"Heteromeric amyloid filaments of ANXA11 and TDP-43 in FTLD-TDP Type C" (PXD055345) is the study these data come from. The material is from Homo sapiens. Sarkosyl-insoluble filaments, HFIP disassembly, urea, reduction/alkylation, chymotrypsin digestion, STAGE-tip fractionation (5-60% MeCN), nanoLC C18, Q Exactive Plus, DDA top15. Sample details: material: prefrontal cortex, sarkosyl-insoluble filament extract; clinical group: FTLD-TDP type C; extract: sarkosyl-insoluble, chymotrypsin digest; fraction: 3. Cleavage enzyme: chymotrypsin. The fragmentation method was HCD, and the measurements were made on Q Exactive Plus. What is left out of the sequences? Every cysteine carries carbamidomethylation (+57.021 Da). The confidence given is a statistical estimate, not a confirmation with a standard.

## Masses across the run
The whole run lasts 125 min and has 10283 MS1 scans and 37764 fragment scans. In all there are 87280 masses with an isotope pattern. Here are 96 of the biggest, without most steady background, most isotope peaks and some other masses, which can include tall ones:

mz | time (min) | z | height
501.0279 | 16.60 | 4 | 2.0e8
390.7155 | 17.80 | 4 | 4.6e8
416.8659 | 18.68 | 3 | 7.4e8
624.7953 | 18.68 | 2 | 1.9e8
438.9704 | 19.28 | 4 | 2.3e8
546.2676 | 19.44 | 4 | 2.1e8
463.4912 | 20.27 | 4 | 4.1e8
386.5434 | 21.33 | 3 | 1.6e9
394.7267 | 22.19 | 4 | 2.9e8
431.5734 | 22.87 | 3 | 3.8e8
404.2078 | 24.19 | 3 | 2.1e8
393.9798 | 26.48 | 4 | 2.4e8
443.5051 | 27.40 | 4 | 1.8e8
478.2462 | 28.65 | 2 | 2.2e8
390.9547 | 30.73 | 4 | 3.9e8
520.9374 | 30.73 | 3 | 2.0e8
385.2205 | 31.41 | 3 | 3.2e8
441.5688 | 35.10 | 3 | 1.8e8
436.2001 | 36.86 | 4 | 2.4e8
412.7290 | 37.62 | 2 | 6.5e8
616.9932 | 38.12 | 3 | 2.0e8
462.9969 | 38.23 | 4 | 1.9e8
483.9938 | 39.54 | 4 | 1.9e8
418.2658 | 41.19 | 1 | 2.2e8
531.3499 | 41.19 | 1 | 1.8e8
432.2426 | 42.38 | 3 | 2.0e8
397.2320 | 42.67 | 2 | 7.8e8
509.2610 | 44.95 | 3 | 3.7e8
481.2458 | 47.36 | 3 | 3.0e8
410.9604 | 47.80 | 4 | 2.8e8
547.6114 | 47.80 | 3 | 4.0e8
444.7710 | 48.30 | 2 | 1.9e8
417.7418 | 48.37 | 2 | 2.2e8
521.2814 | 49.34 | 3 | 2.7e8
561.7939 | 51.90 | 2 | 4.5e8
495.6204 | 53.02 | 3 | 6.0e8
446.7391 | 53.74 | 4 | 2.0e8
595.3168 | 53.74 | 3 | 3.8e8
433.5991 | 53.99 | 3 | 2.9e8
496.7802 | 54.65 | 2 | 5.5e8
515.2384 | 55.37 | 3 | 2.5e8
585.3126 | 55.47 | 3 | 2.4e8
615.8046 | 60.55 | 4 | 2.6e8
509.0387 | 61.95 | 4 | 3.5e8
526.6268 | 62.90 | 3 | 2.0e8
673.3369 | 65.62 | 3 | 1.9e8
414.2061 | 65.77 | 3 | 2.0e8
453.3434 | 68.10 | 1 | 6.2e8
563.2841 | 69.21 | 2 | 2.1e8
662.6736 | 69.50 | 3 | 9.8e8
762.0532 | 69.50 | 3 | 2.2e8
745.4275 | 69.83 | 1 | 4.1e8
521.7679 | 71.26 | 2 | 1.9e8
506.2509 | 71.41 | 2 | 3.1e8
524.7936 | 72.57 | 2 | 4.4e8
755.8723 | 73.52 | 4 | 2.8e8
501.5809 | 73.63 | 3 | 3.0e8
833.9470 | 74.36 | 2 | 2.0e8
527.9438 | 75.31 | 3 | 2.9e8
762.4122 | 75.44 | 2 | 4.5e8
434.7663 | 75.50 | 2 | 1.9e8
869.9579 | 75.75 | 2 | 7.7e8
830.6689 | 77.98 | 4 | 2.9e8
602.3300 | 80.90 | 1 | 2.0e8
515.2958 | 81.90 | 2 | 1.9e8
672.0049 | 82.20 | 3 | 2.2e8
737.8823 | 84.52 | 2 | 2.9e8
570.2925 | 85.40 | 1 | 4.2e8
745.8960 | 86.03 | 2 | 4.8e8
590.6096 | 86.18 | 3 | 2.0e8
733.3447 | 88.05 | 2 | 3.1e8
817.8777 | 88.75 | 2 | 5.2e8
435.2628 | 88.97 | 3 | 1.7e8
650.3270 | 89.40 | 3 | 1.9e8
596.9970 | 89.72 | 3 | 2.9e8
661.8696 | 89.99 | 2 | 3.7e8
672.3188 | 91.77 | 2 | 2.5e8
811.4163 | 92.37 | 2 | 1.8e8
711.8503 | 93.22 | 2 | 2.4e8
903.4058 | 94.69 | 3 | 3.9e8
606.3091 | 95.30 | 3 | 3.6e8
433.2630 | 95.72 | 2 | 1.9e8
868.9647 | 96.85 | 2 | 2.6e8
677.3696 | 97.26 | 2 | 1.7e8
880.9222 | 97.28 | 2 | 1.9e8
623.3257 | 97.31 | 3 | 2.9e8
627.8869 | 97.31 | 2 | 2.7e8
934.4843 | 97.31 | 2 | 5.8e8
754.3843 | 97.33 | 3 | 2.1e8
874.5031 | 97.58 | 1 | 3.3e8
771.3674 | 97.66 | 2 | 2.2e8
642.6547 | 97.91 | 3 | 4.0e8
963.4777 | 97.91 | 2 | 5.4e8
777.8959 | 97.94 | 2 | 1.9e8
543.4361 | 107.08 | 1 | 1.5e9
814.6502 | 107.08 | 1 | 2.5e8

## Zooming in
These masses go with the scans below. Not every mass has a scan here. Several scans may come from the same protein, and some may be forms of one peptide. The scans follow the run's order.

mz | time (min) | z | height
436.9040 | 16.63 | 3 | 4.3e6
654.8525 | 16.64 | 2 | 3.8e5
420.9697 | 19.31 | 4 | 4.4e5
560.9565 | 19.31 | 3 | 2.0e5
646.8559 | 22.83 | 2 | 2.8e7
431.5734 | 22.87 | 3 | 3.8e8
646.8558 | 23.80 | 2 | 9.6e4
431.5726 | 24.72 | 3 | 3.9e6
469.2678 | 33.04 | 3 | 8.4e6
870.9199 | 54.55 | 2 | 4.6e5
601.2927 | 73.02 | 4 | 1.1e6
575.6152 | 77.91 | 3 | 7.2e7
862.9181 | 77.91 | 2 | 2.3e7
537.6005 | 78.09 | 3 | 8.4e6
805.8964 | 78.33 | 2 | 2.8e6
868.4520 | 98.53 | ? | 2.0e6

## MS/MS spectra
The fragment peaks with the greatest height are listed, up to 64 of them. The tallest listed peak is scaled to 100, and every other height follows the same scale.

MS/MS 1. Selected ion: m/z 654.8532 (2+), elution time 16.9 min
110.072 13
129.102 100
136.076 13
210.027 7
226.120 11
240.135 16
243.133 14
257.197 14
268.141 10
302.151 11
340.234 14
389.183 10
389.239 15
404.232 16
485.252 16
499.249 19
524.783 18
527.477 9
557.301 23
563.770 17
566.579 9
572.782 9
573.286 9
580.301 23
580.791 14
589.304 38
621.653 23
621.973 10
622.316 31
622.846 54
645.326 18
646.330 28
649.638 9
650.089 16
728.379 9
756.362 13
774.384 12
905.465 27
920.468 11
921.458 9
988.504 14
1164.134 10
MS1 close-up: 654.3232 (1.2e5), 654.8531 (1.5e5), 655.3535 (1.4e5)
Peak identities: 389.239 = y3 +KEL, 905.465 = y7, 257.197 = b2 +KK, 404.232 = b3 +M(+15.99), 920.468 = b7, 524.783 = b8++ +K, 589.304 = b9++ +E, 243.133 = y2-H2O, 988.504 = y8-CH4SO, 340.234 = b3-CH4SO, 580.301 = b9-H2O++, 580.791 = b9-NH3++, 389.183 = int. PQY, 136.076 = imm(Y)
Sequence: KKM(+15.99)PQYQKEL (confidence 99%)
Source protein: Syntaxin-binding protein 1 (STXBP1, P61764) (or a close relative)

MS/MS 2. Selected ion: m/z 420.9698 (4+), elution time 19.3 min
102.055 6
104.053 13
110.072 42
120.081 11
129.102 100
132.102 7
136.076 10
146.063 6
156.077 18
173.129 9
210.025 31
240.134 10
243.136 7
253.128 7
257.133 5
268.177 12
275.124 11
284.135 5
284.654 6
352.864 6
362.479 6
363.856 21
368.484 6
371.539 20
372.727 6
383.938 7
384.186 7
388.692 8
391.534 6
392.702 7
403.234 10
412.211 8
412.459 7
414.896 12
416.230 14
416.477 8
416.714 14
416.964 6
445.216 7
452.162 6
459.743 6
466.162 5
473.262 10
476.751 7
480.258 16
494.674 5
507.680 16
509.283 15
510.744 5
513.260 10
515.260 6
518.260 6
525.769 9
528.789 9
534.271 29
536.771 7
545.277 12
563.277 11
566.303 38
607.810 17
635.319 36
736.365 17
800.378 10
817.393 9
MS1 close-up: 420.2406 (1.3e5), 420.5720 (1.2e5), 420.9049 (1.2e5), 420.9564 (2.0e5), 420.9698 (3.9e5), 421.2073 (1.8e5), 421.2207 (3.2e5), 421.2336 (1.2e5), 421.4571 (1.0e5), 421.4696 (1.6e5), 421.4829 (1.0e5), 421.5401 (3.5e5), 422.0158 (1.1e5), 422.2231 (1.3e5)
Peak identities: 132.102 = y1 +L, 403.234 = y3 +RD, 534.271 = y4 +M, 635.319 = y5 +T, 736.365 = y6 +T, 525.769 = y9++ +GEK, 518.260 = y13+++, 817.393 = b7, 268.177 = b2-NH3, 513.260 = b4-NH3, 257.133 = b4-NH3++, 800.378 = b7-NH3, 515.260 = b9-NH3++, 416.714 = precursor-NH3++++, 102.055 = imm(E), 104.053 = imm(M), 416.964 = precursor-NH3++++ M+1
Sequence: KRMNTGEKTTMRDL (confidence 99%)
Source protein: Syntaxin-binding protein 1 (STXBP1, P61764)

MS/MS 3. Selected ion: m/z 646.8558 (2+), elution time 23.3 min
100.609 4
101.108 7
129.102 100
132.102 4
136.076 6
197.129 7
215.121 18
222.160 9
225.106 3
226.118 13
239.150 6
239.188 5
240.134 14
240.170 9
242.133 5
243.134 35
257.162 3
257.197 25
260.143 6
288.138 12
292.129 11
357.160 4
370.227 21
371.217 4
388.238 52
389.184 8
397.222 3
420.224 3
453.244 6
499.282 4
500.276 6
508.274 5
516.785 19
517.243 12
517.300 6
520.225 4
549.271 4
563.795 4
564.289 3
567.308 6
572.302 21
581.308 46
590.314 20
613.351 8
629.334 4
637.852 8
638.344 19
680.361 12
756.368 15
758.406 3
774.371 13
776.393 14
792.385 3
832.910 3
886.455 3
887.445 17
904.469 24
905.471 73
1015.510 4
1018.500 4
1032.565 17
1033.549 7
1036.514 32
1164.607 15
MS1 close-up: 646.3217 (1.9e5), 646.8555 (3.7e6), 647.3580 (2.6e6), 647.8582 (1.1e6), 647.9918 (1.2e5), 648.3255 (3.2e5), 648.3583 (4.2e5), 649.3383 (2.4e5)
Relative to scan 1, this peptide measures about 15.99 Da lighter. Recurring here: scan 1's b2 and y7. Shifted by that mass, divided by the ion's charge: scan 1's b3 to 388.238, b7 to 904.469, b8++ to 516.785, b9++ to 581.308.
Peak identities: 132.102 = y1 +L, 517.300 = y4 +QKE, 680.361 = y5 +Y, 905.471 = y7 +PQ, 453.244 = y7++, 1036.514 = y8 +M, 1164.607 = y9 +K, 257.197 = b2 +KK, 388.238 = b3 +M, 613.351 = b5 +PQ, 904.469 = b7 +YQ, 1032.565 = b8 +K, 516.785 = b8++, 581.308 = b9++ +E, 243.134 = y2-H2O, 499.282 = y4-H2O, 500.276 = y4-NH3, 1018.500 = y8-H2O, 239.188 = b2-H2O, 240.170 = b2-NH3, 370.227 = b3-H2O, 758.406 = b6-H2O, 886.455 = b7-H2O, 887.445 = b7-NH3, 508.274 = b8-NH3++, 572.302 = b9-H2O++, 101.108 = a1, 637.852 = precursor-H2O++, 638.344 = precursor-NH3++, 226.118 = int. PQ, 257.162 = int. QK, 260.143 = int. KM, 292.129 = int. QY, 357.160 = int. MPQ, 389.184 = int. PQY, 420.224 = int. YQK, 517.243 = int. PQYQ, 520.225 = int. MPQY, 136.076 = imm(Y)
Sequence: KKMPQYQKEL (confidence 99%)
Source protein: Syntaxin-binding protein 1 (STXBP1, P61764) (or a close relative)

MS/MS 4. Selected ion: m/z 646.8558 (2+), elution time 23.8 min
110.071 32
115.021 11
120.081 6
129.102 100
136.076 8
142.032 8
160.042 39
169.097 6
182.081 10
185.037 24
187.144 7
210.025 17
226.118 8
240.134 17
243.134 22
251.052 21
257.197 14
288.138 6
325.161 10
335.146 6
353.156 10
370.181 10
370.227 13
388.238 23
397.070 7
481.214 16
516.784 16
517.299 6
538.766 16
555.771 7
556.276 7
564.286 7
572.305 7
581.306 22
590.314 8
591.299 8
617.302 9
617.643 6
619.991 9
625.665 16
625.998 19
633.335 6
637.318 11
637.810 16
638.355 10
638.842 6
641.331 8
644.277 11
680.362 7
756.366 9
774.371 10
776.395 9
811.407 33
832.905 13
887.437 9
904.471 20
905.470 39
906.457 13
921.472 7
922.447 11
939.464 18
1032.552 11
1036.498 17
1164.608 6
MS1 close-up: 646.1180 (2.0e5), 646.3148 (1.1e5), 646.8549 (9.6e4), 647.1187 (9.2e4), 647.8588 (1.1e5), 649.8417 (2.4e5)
The same precursor as scan 3. Shared peaks include that scan's b8, b8++, b9++, y4, y5, y7, y8 and y9.
Peak identities: 517.299 = y4, 680.362 = y5 +Y, 905.470 = y7 +PQ, 1036.498 = y8 +M, 1164.608 = y9 +K, 257.197 = b2 +KK, 388.238 = b3 +M, 904.471 = b7, 1032.552 = b8 +K, 516.784 = b8++, 581.306 = b9++ +E, 243.134 = y2-H2O, 370.227 = b3-H2O, 887.437 = b7-NH3, 572.305 = b9-H2O++, 136.076 = imm(Y)
Sequence: KKMPQYQKEL (confidence 99%)
Source protein: Syntaxin-binding protein 1 (STXBP1, P61764) (or a close relative)

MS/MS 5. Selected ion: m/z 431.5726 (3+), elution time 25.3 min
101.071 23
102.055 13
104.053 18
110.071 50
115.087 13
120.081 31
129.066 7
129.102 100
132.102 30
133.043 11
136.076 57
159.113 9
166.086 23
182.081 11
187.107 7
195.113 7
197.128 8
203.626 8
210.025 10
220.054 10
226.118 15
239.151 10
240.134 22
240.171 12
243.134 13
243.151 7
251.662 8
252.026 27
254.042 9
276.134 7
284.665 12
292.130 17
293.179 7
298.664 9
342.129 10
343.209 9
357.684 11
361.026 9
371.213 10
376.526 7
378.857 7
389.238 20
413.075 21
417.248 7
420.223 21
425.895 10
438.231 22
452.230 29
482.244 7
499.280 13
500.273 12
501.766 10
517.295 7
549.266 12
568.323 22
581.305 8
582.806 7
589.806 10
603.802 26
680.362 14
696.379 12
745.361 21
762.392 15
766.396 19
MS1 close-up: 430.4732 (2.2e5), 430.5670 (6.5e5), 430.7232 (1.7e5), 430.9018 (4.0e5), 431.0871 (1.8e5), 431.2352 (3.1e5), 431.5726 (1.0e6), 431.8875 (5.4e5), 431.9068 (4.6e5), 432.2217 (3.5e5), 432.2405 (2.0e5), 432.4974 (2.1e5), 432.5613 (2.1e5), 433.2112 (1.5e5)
The same neutral mass as scan 3, at another charge, but 2 min later. The peaks in common include scan 3's b9++, y1, y4 and y5.
Peak identities: 132.102 = y1 +L, 389.238 = y3 +KE, 517.295 = y4 +Q, 680.362 = y5 +Y, 582.806 = y9++, 129.102 = b2++ +KK, 243.151 = b4++ +MP, 581.305 = b9++, 243.134 = y2-H2O, 499.280 = y4-H2O, 500.273 = y4-NH3, 240.171 = b2-NH3, 371.213 = b3-NH3, 298.664 = b5-NH3++, 425.895 = precursor-NH3+++, 420.223 = int. YQK, 549.266 = int. YQKE, 101.071 = imm(Q), 102.055 = imm(E), 104.053 = imm(M), 136.076 = imm(Y)
Sequence: KKMPQYQKEL (confidence 99%)
Source protein: Syntaxin-binding protein 1 (STXBP1, P61764) (or a close relative)

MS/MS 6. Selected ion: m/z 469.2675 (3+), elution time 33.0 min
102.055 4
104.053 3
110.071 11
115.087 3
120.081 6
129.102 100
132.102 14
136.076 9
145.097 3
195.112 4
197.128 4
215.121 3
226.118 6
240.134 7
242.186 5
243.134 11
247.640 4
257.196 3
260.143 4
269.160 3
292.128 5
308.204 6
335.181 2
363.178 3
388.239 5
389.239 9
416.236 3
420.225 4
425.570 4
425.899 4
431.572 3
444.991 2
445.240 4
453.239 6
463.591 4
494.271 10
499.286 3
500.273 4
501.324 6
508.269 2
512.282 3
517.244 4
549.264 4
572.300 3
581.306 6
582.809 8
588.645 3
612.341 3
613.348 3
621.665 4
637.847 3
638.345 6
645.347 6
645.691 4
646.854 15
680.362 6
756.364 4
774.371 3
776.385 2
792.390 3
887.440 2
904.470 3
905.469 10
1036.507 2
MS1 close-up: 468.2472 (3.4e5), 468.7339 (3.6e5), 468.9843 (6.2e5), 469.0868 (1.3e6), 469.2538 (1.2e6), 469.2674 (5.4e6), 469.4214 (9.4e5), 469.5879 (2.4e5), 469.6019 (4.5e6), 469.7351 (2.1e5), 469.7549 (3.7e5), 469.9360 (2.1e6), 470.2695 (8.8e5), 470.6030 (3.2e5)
Relative to scan 3, the neutral mass is about 113.08 Da heavier. Recurring here: that scan's y1, y5, y7, y7++ and y8. Moved by the same mass, divided by the ion's charge: that scan's b3 to 501.324 (b4 here), b9++ to 637.847 (b10++ here).
Peak identities: 132.102 = y1 +L, 389.239 = y3 +KE, 680.362 = y5 +YQ, 905.469 = y7 +PQ, 453.239 = y7++, 1036.507 = y8 +M, 582.809 = y9++ +K, 646.854 = y10++ +K, 431.572 = y10+++, 242.186 = b2 +LK, 501.324 = b4 +KM, 637.847 = b10++, 243.134 = y2-H2O, 499.286 = y4-H2O, 500.273 = y4-NH3, 638.345 = y10-NH3++, 463.591 = precursor-NH3+++, 388.239 = int. KKM, 420.225 = int. YQK, 549.264 = int. YQKE, 102.055 = imm(E), 104.053 = imm(M), 136.076 = imm(Y)
Sequence: LKKMPQYQKEL (confidence 99%)
Source protein: Syntaxin-binding protein 1 (STXBP1, P61764) (or a close relative)

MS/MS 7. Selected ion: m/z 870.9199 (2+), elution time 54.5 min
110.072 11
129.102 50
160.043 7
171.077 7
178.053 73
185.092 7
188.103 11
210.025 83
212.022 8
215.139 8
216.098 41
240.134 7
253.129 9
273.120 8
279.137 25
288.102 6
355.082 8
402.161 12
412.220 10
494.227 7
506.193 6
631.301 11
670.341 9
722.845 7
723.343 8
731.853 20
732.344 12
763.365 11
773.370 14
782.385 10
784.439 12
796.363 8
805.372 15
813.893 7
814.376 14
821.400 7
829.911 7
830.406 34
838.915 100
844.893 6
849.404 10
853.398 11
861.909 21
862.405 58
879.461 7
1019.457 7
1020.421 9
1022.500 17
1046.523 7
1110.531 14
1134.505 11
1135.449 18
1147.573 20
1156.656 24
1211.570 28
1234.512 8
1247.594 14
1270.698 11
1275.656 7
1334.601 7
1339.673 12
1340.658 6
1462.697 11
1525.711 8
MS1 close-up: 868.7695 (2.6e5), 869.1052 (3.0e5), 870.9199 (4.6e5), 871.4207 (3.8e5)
Peak identities: 279.137 = y2 +M(+15.99)L, 494.227 = y4 +SQ, 1110.531 = y9, 1211.570 = y10 +T, 1339.673 = y11 +K, 670.341 = y11++, 1525.711 = y13 +GE, 763.365 = y13++, 813.893 = y14++ +T, 216.098 = b2 +NT, 273.120 = b3 +G, 402.161 = b4 +E, 631.301 = b6 +KT, 732.344 = b7 +T, 1134.505 = b10 +MRD, 1247.594 = b11 +L, 1462.697 = b13 +SQ, 731.853 = b13++, 805.372 = b14++ +M(+15.99), 215.139 = y2-CH4SO, 1046.523 = y9-CH4SO, 1147.573 = y10-CH4SO, 722.845 = b13-H2O++, 723.343 = b13-NH3++, 796.363 = b14-H2O++, 188.103 = a2, 838.915 = precursor-CH4SO++, 861.909 = precursor-H2O++, 862.405 = precursor-NH3++
Sequence: NTGEKTTMRDLSQM(+15.99)L (confidence 99%)
Source protein: Syntaxin-binding protein 1 (STXBP1, P61764)

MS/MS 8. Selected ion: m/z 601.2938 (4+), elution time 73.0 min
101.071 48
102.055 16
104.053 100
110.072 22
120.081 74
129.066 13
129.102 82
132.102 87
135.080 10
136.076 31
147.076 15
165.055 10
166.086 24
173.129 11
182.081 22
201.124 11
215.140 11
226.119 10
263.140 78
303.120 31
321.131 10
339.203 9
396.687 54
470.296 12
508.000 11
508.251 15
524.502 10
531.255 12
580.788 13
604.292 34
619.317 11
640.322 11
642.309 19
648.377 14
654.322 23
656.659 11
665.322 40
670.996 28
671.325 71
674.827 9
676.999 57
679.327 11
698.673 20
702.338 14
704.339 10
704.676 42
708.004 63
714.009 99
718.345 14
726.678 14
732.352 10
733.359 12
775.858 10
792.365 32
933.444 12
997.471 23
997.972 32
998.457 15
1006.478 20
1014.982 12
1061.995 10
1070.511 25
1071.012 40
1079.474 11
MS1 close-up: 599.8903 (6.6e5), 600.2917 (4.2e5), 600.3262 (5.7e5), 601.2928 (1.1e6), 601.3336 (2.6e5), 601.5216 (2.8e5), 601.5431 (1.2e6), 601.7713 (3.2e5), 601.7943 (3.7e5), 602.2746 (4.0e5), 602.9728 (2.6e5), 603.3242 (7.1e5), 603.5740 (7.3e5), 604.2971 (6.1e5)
Peak identities: 132.102 = y1 +L, 263.140 = y2 +M, 1071.012 = y18++, 792.365 = b7, 396.687 = b7++, 1079.474 = b10 +TGE, 604.292 = b11++ +K, 642.309 = b17+++, 1006.478 = b18++ +S, 671.325 = b18+++, 1070.511 = b19++ +Q, 714.009 = b19+++, 718.345 = y12-NH3++, 998.457 = y17-NH3++, 997.471 = b18-H2O++, 997.972 = b18-NH3++, 1061.995 = b19-NH3++, 147.076 = a2, 173.129 = int. LS-CO, 201.124 = int. LS, 101.071 = imm(Q), 102.055 = imm(E), 104.053 = imm(M)
Sequence: SSSKRMN(+0.98)TGEKTTMRDLSQML (confidence 85%)
Source protein: Syntaxin-binding protein 1 (STXBP1, P61764)

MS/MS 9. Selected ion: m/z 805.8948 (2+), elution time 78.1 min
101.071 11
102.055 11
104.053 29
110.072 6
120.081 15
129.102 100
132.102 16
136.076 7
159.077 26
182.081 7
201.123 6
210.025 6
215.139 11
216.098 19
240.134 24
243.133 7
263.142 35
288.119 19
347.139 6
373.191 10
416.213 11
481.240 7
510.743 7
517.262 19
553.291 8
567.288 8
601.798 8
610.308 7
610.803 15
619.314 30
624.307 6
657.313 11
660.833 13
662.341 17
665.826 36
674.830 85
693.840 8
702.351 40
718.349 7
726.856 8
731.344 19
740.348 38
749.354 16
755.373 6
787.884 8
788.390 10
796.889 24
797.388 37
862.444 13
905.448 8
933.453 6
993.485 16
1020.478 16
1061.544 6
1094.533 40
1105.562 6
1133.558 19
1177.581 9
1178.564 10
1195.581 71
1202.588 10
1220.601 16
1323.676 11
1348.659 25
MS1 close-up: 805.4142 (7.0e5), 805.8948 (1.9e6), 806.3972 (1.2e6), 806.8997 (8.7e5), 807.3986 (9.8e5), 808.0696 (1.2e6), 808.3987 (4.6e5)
Against scan 8, this peptide measures about 791.37 Da lighter. Shared peaks include that scan's y1 and y2. Shifted by that mass, divided by the ion's charge: that scan's b18++ to 610.803 (b11++ here), b19++ to 674.830 (b12++ here).
Peak identities: 132.102 = y1 +L, 263.142 = y2 +M, 862.444 = y7, 993.485 = y8 +M, 1094.533 = y9 +T, 1195.581 = y10 +T, 1323.676 = y11 +K, 662.341 = y11++, 726.856 = y12++ +E, 755.373 = y13++ +G, 159.077 = b2 +TG, 288.119 = b3 +E, 416.213 = b4 +K, 517.262 = b5 +T, 749.354 = b7 +TM, 905.448 = b8 +R, 1020.478 = b9 +D, 510.743 = b9++, 1133.558 = b10 +L, 567.288 = b10++, 1220.601 = b11 +S, 610.803 = b11++, 1348.659 = b12 +Q, 674.830 = b12++, 740.348 = b13++ +M, 373.191 = y3-H2O, 1177.581 = y10-H2O, 1178.564 = y10-NH3, 718.349 = y12-NH3++, 731.344 = b7-H2O, 1202.588 = b11-H2O, 601.798 = b11-H2O++, 665.826 = b12-H2O++, 1105.562 = a10, 796.889 = precursor-H2O++, 797.388 = precursor-NH3++, 201.123 = int. LS, 216.098 = int. SQ, 347.139 = int. SQM, 101.071 = imm(Q), 102.055 = imm(E), 104.053 = imm(M)
Sequence: TGEKTTMRDLSQML (confidence 99%)
Source protein: Syntaxin-binding protein 1 (STXBP1, P61764)

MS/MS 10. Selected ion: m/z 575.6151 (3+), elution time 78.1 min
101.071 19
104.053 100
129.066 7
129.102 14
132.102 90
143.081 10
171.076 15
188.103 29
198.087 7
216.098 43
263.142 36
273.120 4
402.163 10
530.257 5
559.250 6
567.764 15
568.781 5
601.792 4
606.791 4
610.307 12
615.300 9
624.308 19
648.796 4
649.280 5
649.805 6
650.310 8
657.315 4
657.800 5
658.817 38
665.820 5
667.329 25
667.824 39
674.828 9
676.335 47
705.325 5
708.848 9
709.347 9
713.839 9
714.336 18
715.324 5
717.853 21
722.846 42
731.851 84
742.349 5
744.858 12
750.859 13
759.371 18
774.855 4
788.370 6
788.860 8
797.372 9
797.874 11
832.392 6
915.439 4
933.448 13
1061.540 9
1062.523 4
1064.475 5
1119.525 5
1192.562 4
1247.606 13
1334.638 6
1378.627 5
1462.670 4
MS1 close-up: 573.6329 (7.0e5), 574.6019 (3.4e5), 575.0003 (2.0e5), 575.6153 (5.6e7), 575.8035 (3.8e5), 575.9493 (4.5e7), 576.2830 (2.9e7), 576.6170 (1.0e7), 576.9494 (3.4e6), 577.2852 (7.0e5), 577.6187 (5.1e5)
Against scan 7, this peptide measures about 16.00 Da lighter. Shared peaks include scan 7's b2, b3, b4, b11 and b13++. Moved by the same mass, divided by the ion's charge: that scan's b14++ to 797.372, y2 to 263.142.
Peak identities: 132.102 = y1 +L, 263.142 = y2 +M, 216.098 = b2 +NT, 273.120 = b3 +G, 402.163 = b4 +E, 530.257 = b5 +K, 567.764 = b10++, 1247.606 = b11 +L, 624.308 = b11++, 1334.638 = b12 +S, 667.824 = b12++, 731.851 = b13++ +Q, 797.372 = b14++ +M, 717.853 = y12-H2O++, 198.087 = b2-H2O, 714.336 = b7-H2O, 715.324 = b7-NH3, 559.250 = b10-NH3++, 615.300 = b11-H2O++, 658.817 = b12-H2O++, 722.846 = b13-H2O++, 788.370 = b14-H2O++, 788.860 = b14-NH3++, 188.103 = a2, 101.071 = imm(Q), 104.053 = imm(M), 797.874 = b14++ M+1
Sequence: NTGEKTTMRDLSQML (confidence 99%)
Source protein: Syntaxin-binding protein 1 (STXBP1, P61764)

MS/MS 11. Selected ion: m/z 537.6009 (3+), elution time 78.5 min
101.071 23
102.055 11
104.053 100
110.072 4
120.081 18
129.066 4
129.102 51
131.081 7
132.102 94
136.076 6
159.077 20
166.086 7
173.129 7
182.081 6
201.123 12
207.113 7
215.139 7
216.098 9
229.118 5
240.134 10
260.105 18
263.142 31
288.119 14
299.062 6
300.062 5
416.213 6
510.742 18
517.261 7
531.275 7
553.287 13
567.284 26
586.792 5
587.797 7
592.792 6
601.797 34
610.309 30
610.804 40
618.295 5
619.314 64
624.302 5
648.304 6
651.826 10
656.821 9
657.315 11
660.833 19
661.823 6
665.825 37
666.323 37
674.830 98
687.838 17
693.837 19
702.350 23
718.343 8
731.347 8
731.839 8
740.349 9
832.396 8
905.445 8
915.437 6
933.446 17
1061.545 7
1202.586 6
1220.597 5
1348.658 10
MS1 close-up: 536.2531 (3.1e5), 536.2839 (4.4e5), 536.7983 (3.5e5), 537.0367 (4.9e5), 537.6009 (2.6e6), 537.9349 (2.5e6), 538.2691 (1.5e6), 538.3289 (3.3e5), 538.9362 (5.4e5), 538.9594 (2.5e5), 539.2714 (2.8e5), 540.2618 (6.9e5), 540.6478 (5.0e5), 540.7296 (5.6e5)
The same neutral mass as scan 9, at another charge and at about the same time. Shared peaks include scan 9's b10++, b11, b11++, b12, b12++, b13++, y1 and y2.
Peak identities: 132.102 = y1 +L, 263.142 = y2 +M, 159.077 = b2 +TG, 288.119 = b3 +E, 416.213 = b4 +K, 517.261 = b5 +T, 905.445 = b8 +TMR, 510.742 = b9++ +D, 567.284 = b10++ +L, 1220.597 = b11 +S, 610.804 = b11++, 1348.658 = b12 +Q, 674.830 = b12++, 740.349 = b13++ +M, 718.343 = y12-NH3++, 1202.586 = b11-H2O, 601.797 = b11-H2O++, 665.825 = b12-H2O++, 666.323 = b12-NH3++, 731.839 = b13-NH3++, 131.081 = a2, 173.129 = int. LS-CO, 201.123 = int. LS, 216.098 = int. SQ, 229.118 = int. DL, 260.105 = int. QM, 101.071 = imm(Q), 102.055 = imm(E), 104.053 = imm(M)
Sequence: TGEKTTMRDLSQML (confidence 99%)
Source protein: Syntaxin-binding protein 1 (STXBP1, P61764)

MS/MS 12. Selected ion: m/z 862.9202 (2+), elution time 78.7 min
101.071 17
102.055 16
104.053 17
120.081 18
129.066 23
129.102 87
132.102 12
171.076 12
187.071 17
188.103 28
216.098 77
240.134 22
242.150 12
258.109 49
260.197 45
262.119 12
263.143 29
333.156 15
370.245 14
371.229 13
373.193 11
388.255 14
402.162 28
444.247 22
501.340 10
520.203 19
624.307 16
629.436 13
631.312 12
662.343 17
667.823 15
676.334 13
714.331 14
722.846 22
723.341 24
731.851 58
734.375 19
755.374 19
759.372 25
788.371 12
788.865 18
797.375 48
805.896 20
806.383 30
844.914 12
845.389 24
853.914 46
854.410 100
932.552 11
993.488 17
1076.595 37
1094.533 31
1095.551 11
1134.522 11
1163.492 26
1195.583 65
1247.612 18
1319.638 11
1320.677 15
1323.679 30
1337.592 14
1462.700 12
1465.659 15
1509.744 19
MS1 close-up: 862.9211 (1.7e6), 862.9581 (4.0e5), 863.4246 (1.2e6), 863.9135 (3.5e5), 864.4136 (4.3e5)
The same neutral mass as scan 10, in a different charge state. Recurring here: scan 10's b4, b11, b11++, b12++, b13++, b14++, y1 and y2.
Peak identities: 132.102 = y1 +L, 263.143 = y2 +M, 993.488 = y8, 1094.533 = y9 +T, 1195.583 = y10 +T, 1323.679 = y11 +K, 662.343 = y11++, 1509.744 = y13 +GE, 755.374 = y13++, 805.896 = y14++ +T, 216.098 = b2 +NT, 402.162 = b4 +GE, 1134.522 = b10, 1247.612 = b11 +L, 624.307 = b11++, 667.823 = b12++ +S, 1462.700 = b13 +Q, 731.851 = b13++, 797.375 = b14++ +M, 373.193 = y3-H2O, 845.389 = b8-H2O, 722.846 = b13-H2O++, 723.341 = b13-NH3++, 788.371 = b14-H2O++, 788.865 = b14-NH3++, 188.103 = a2, 853.914 = precursor-H2O++, 854.410 = precursor-NH3++, 187.071 = int. GE, 101.071 = imm(Q), 102.055 = imm(E), 104.053 = imm(M)
Sequence: NTGEKTTMRDLSQML (confidence 99%)
Source protein: Syntaxin-binding protein 1 (STXBP1, P61764)

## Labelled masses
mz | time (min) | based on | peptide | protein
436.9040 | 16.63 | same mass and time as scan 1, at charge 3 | KKM(+15.99)PQYQKEL | STXBP1 (or a close relative)
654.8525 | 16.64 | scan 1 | KKM(+15.99)PQYQKEL | STXBP1 (or a close relative)
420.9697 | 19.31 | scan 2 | KRMNTGEKTTMRDL | STXBP1
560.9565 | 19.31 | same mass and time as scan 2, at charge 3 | KRMNTGEKTTMRDL | STXBP1
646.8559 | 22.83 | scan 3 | KKMPQYQKEL | STXBP1 (or a close relative)
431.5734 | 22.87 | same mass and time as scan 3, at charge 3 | KKMPQYQKEL | STXBP1 (or a close relative)
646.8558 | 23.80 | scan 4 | KKMPQYQKEL | STXBP1 (or a close relative)
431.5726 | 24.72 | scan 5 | KKMPQYQKEL | STXBP1 (or a close relative)
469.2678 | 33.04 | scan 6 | LKKMPQYQKEL | STXBP1 (or a close relative)
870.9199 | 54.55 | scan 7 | NTGEKTTMRDLSQM(+15.99)L | STXBP1
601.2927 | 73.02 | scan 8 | SSSKRMN(+0.98)TGEKTTMRDLSQML | STXBP1
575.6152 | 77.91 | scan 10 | NTGEKTTMRDLSQML | STXBP1
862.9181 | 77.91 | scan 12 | NTGEKTTMRDLSQML | STXBP1
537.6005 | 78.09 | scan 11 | TGEKTTMRDLSQML | STXBP1
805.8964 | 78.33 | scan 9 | TGEKTTMRDLSQML | STXBP1
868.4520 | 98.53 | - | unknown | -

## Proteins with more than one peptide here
- Scans 1, 2, 3, 4, 5, 6, 7, 8, 9, 10, 11 and 12: 6 peptides of Syntaxin-binding protein 1 (STXBP1, P61764). These scans cover residues 311-341 of its 594 residues. 2 of the peptides could also come from a close relative.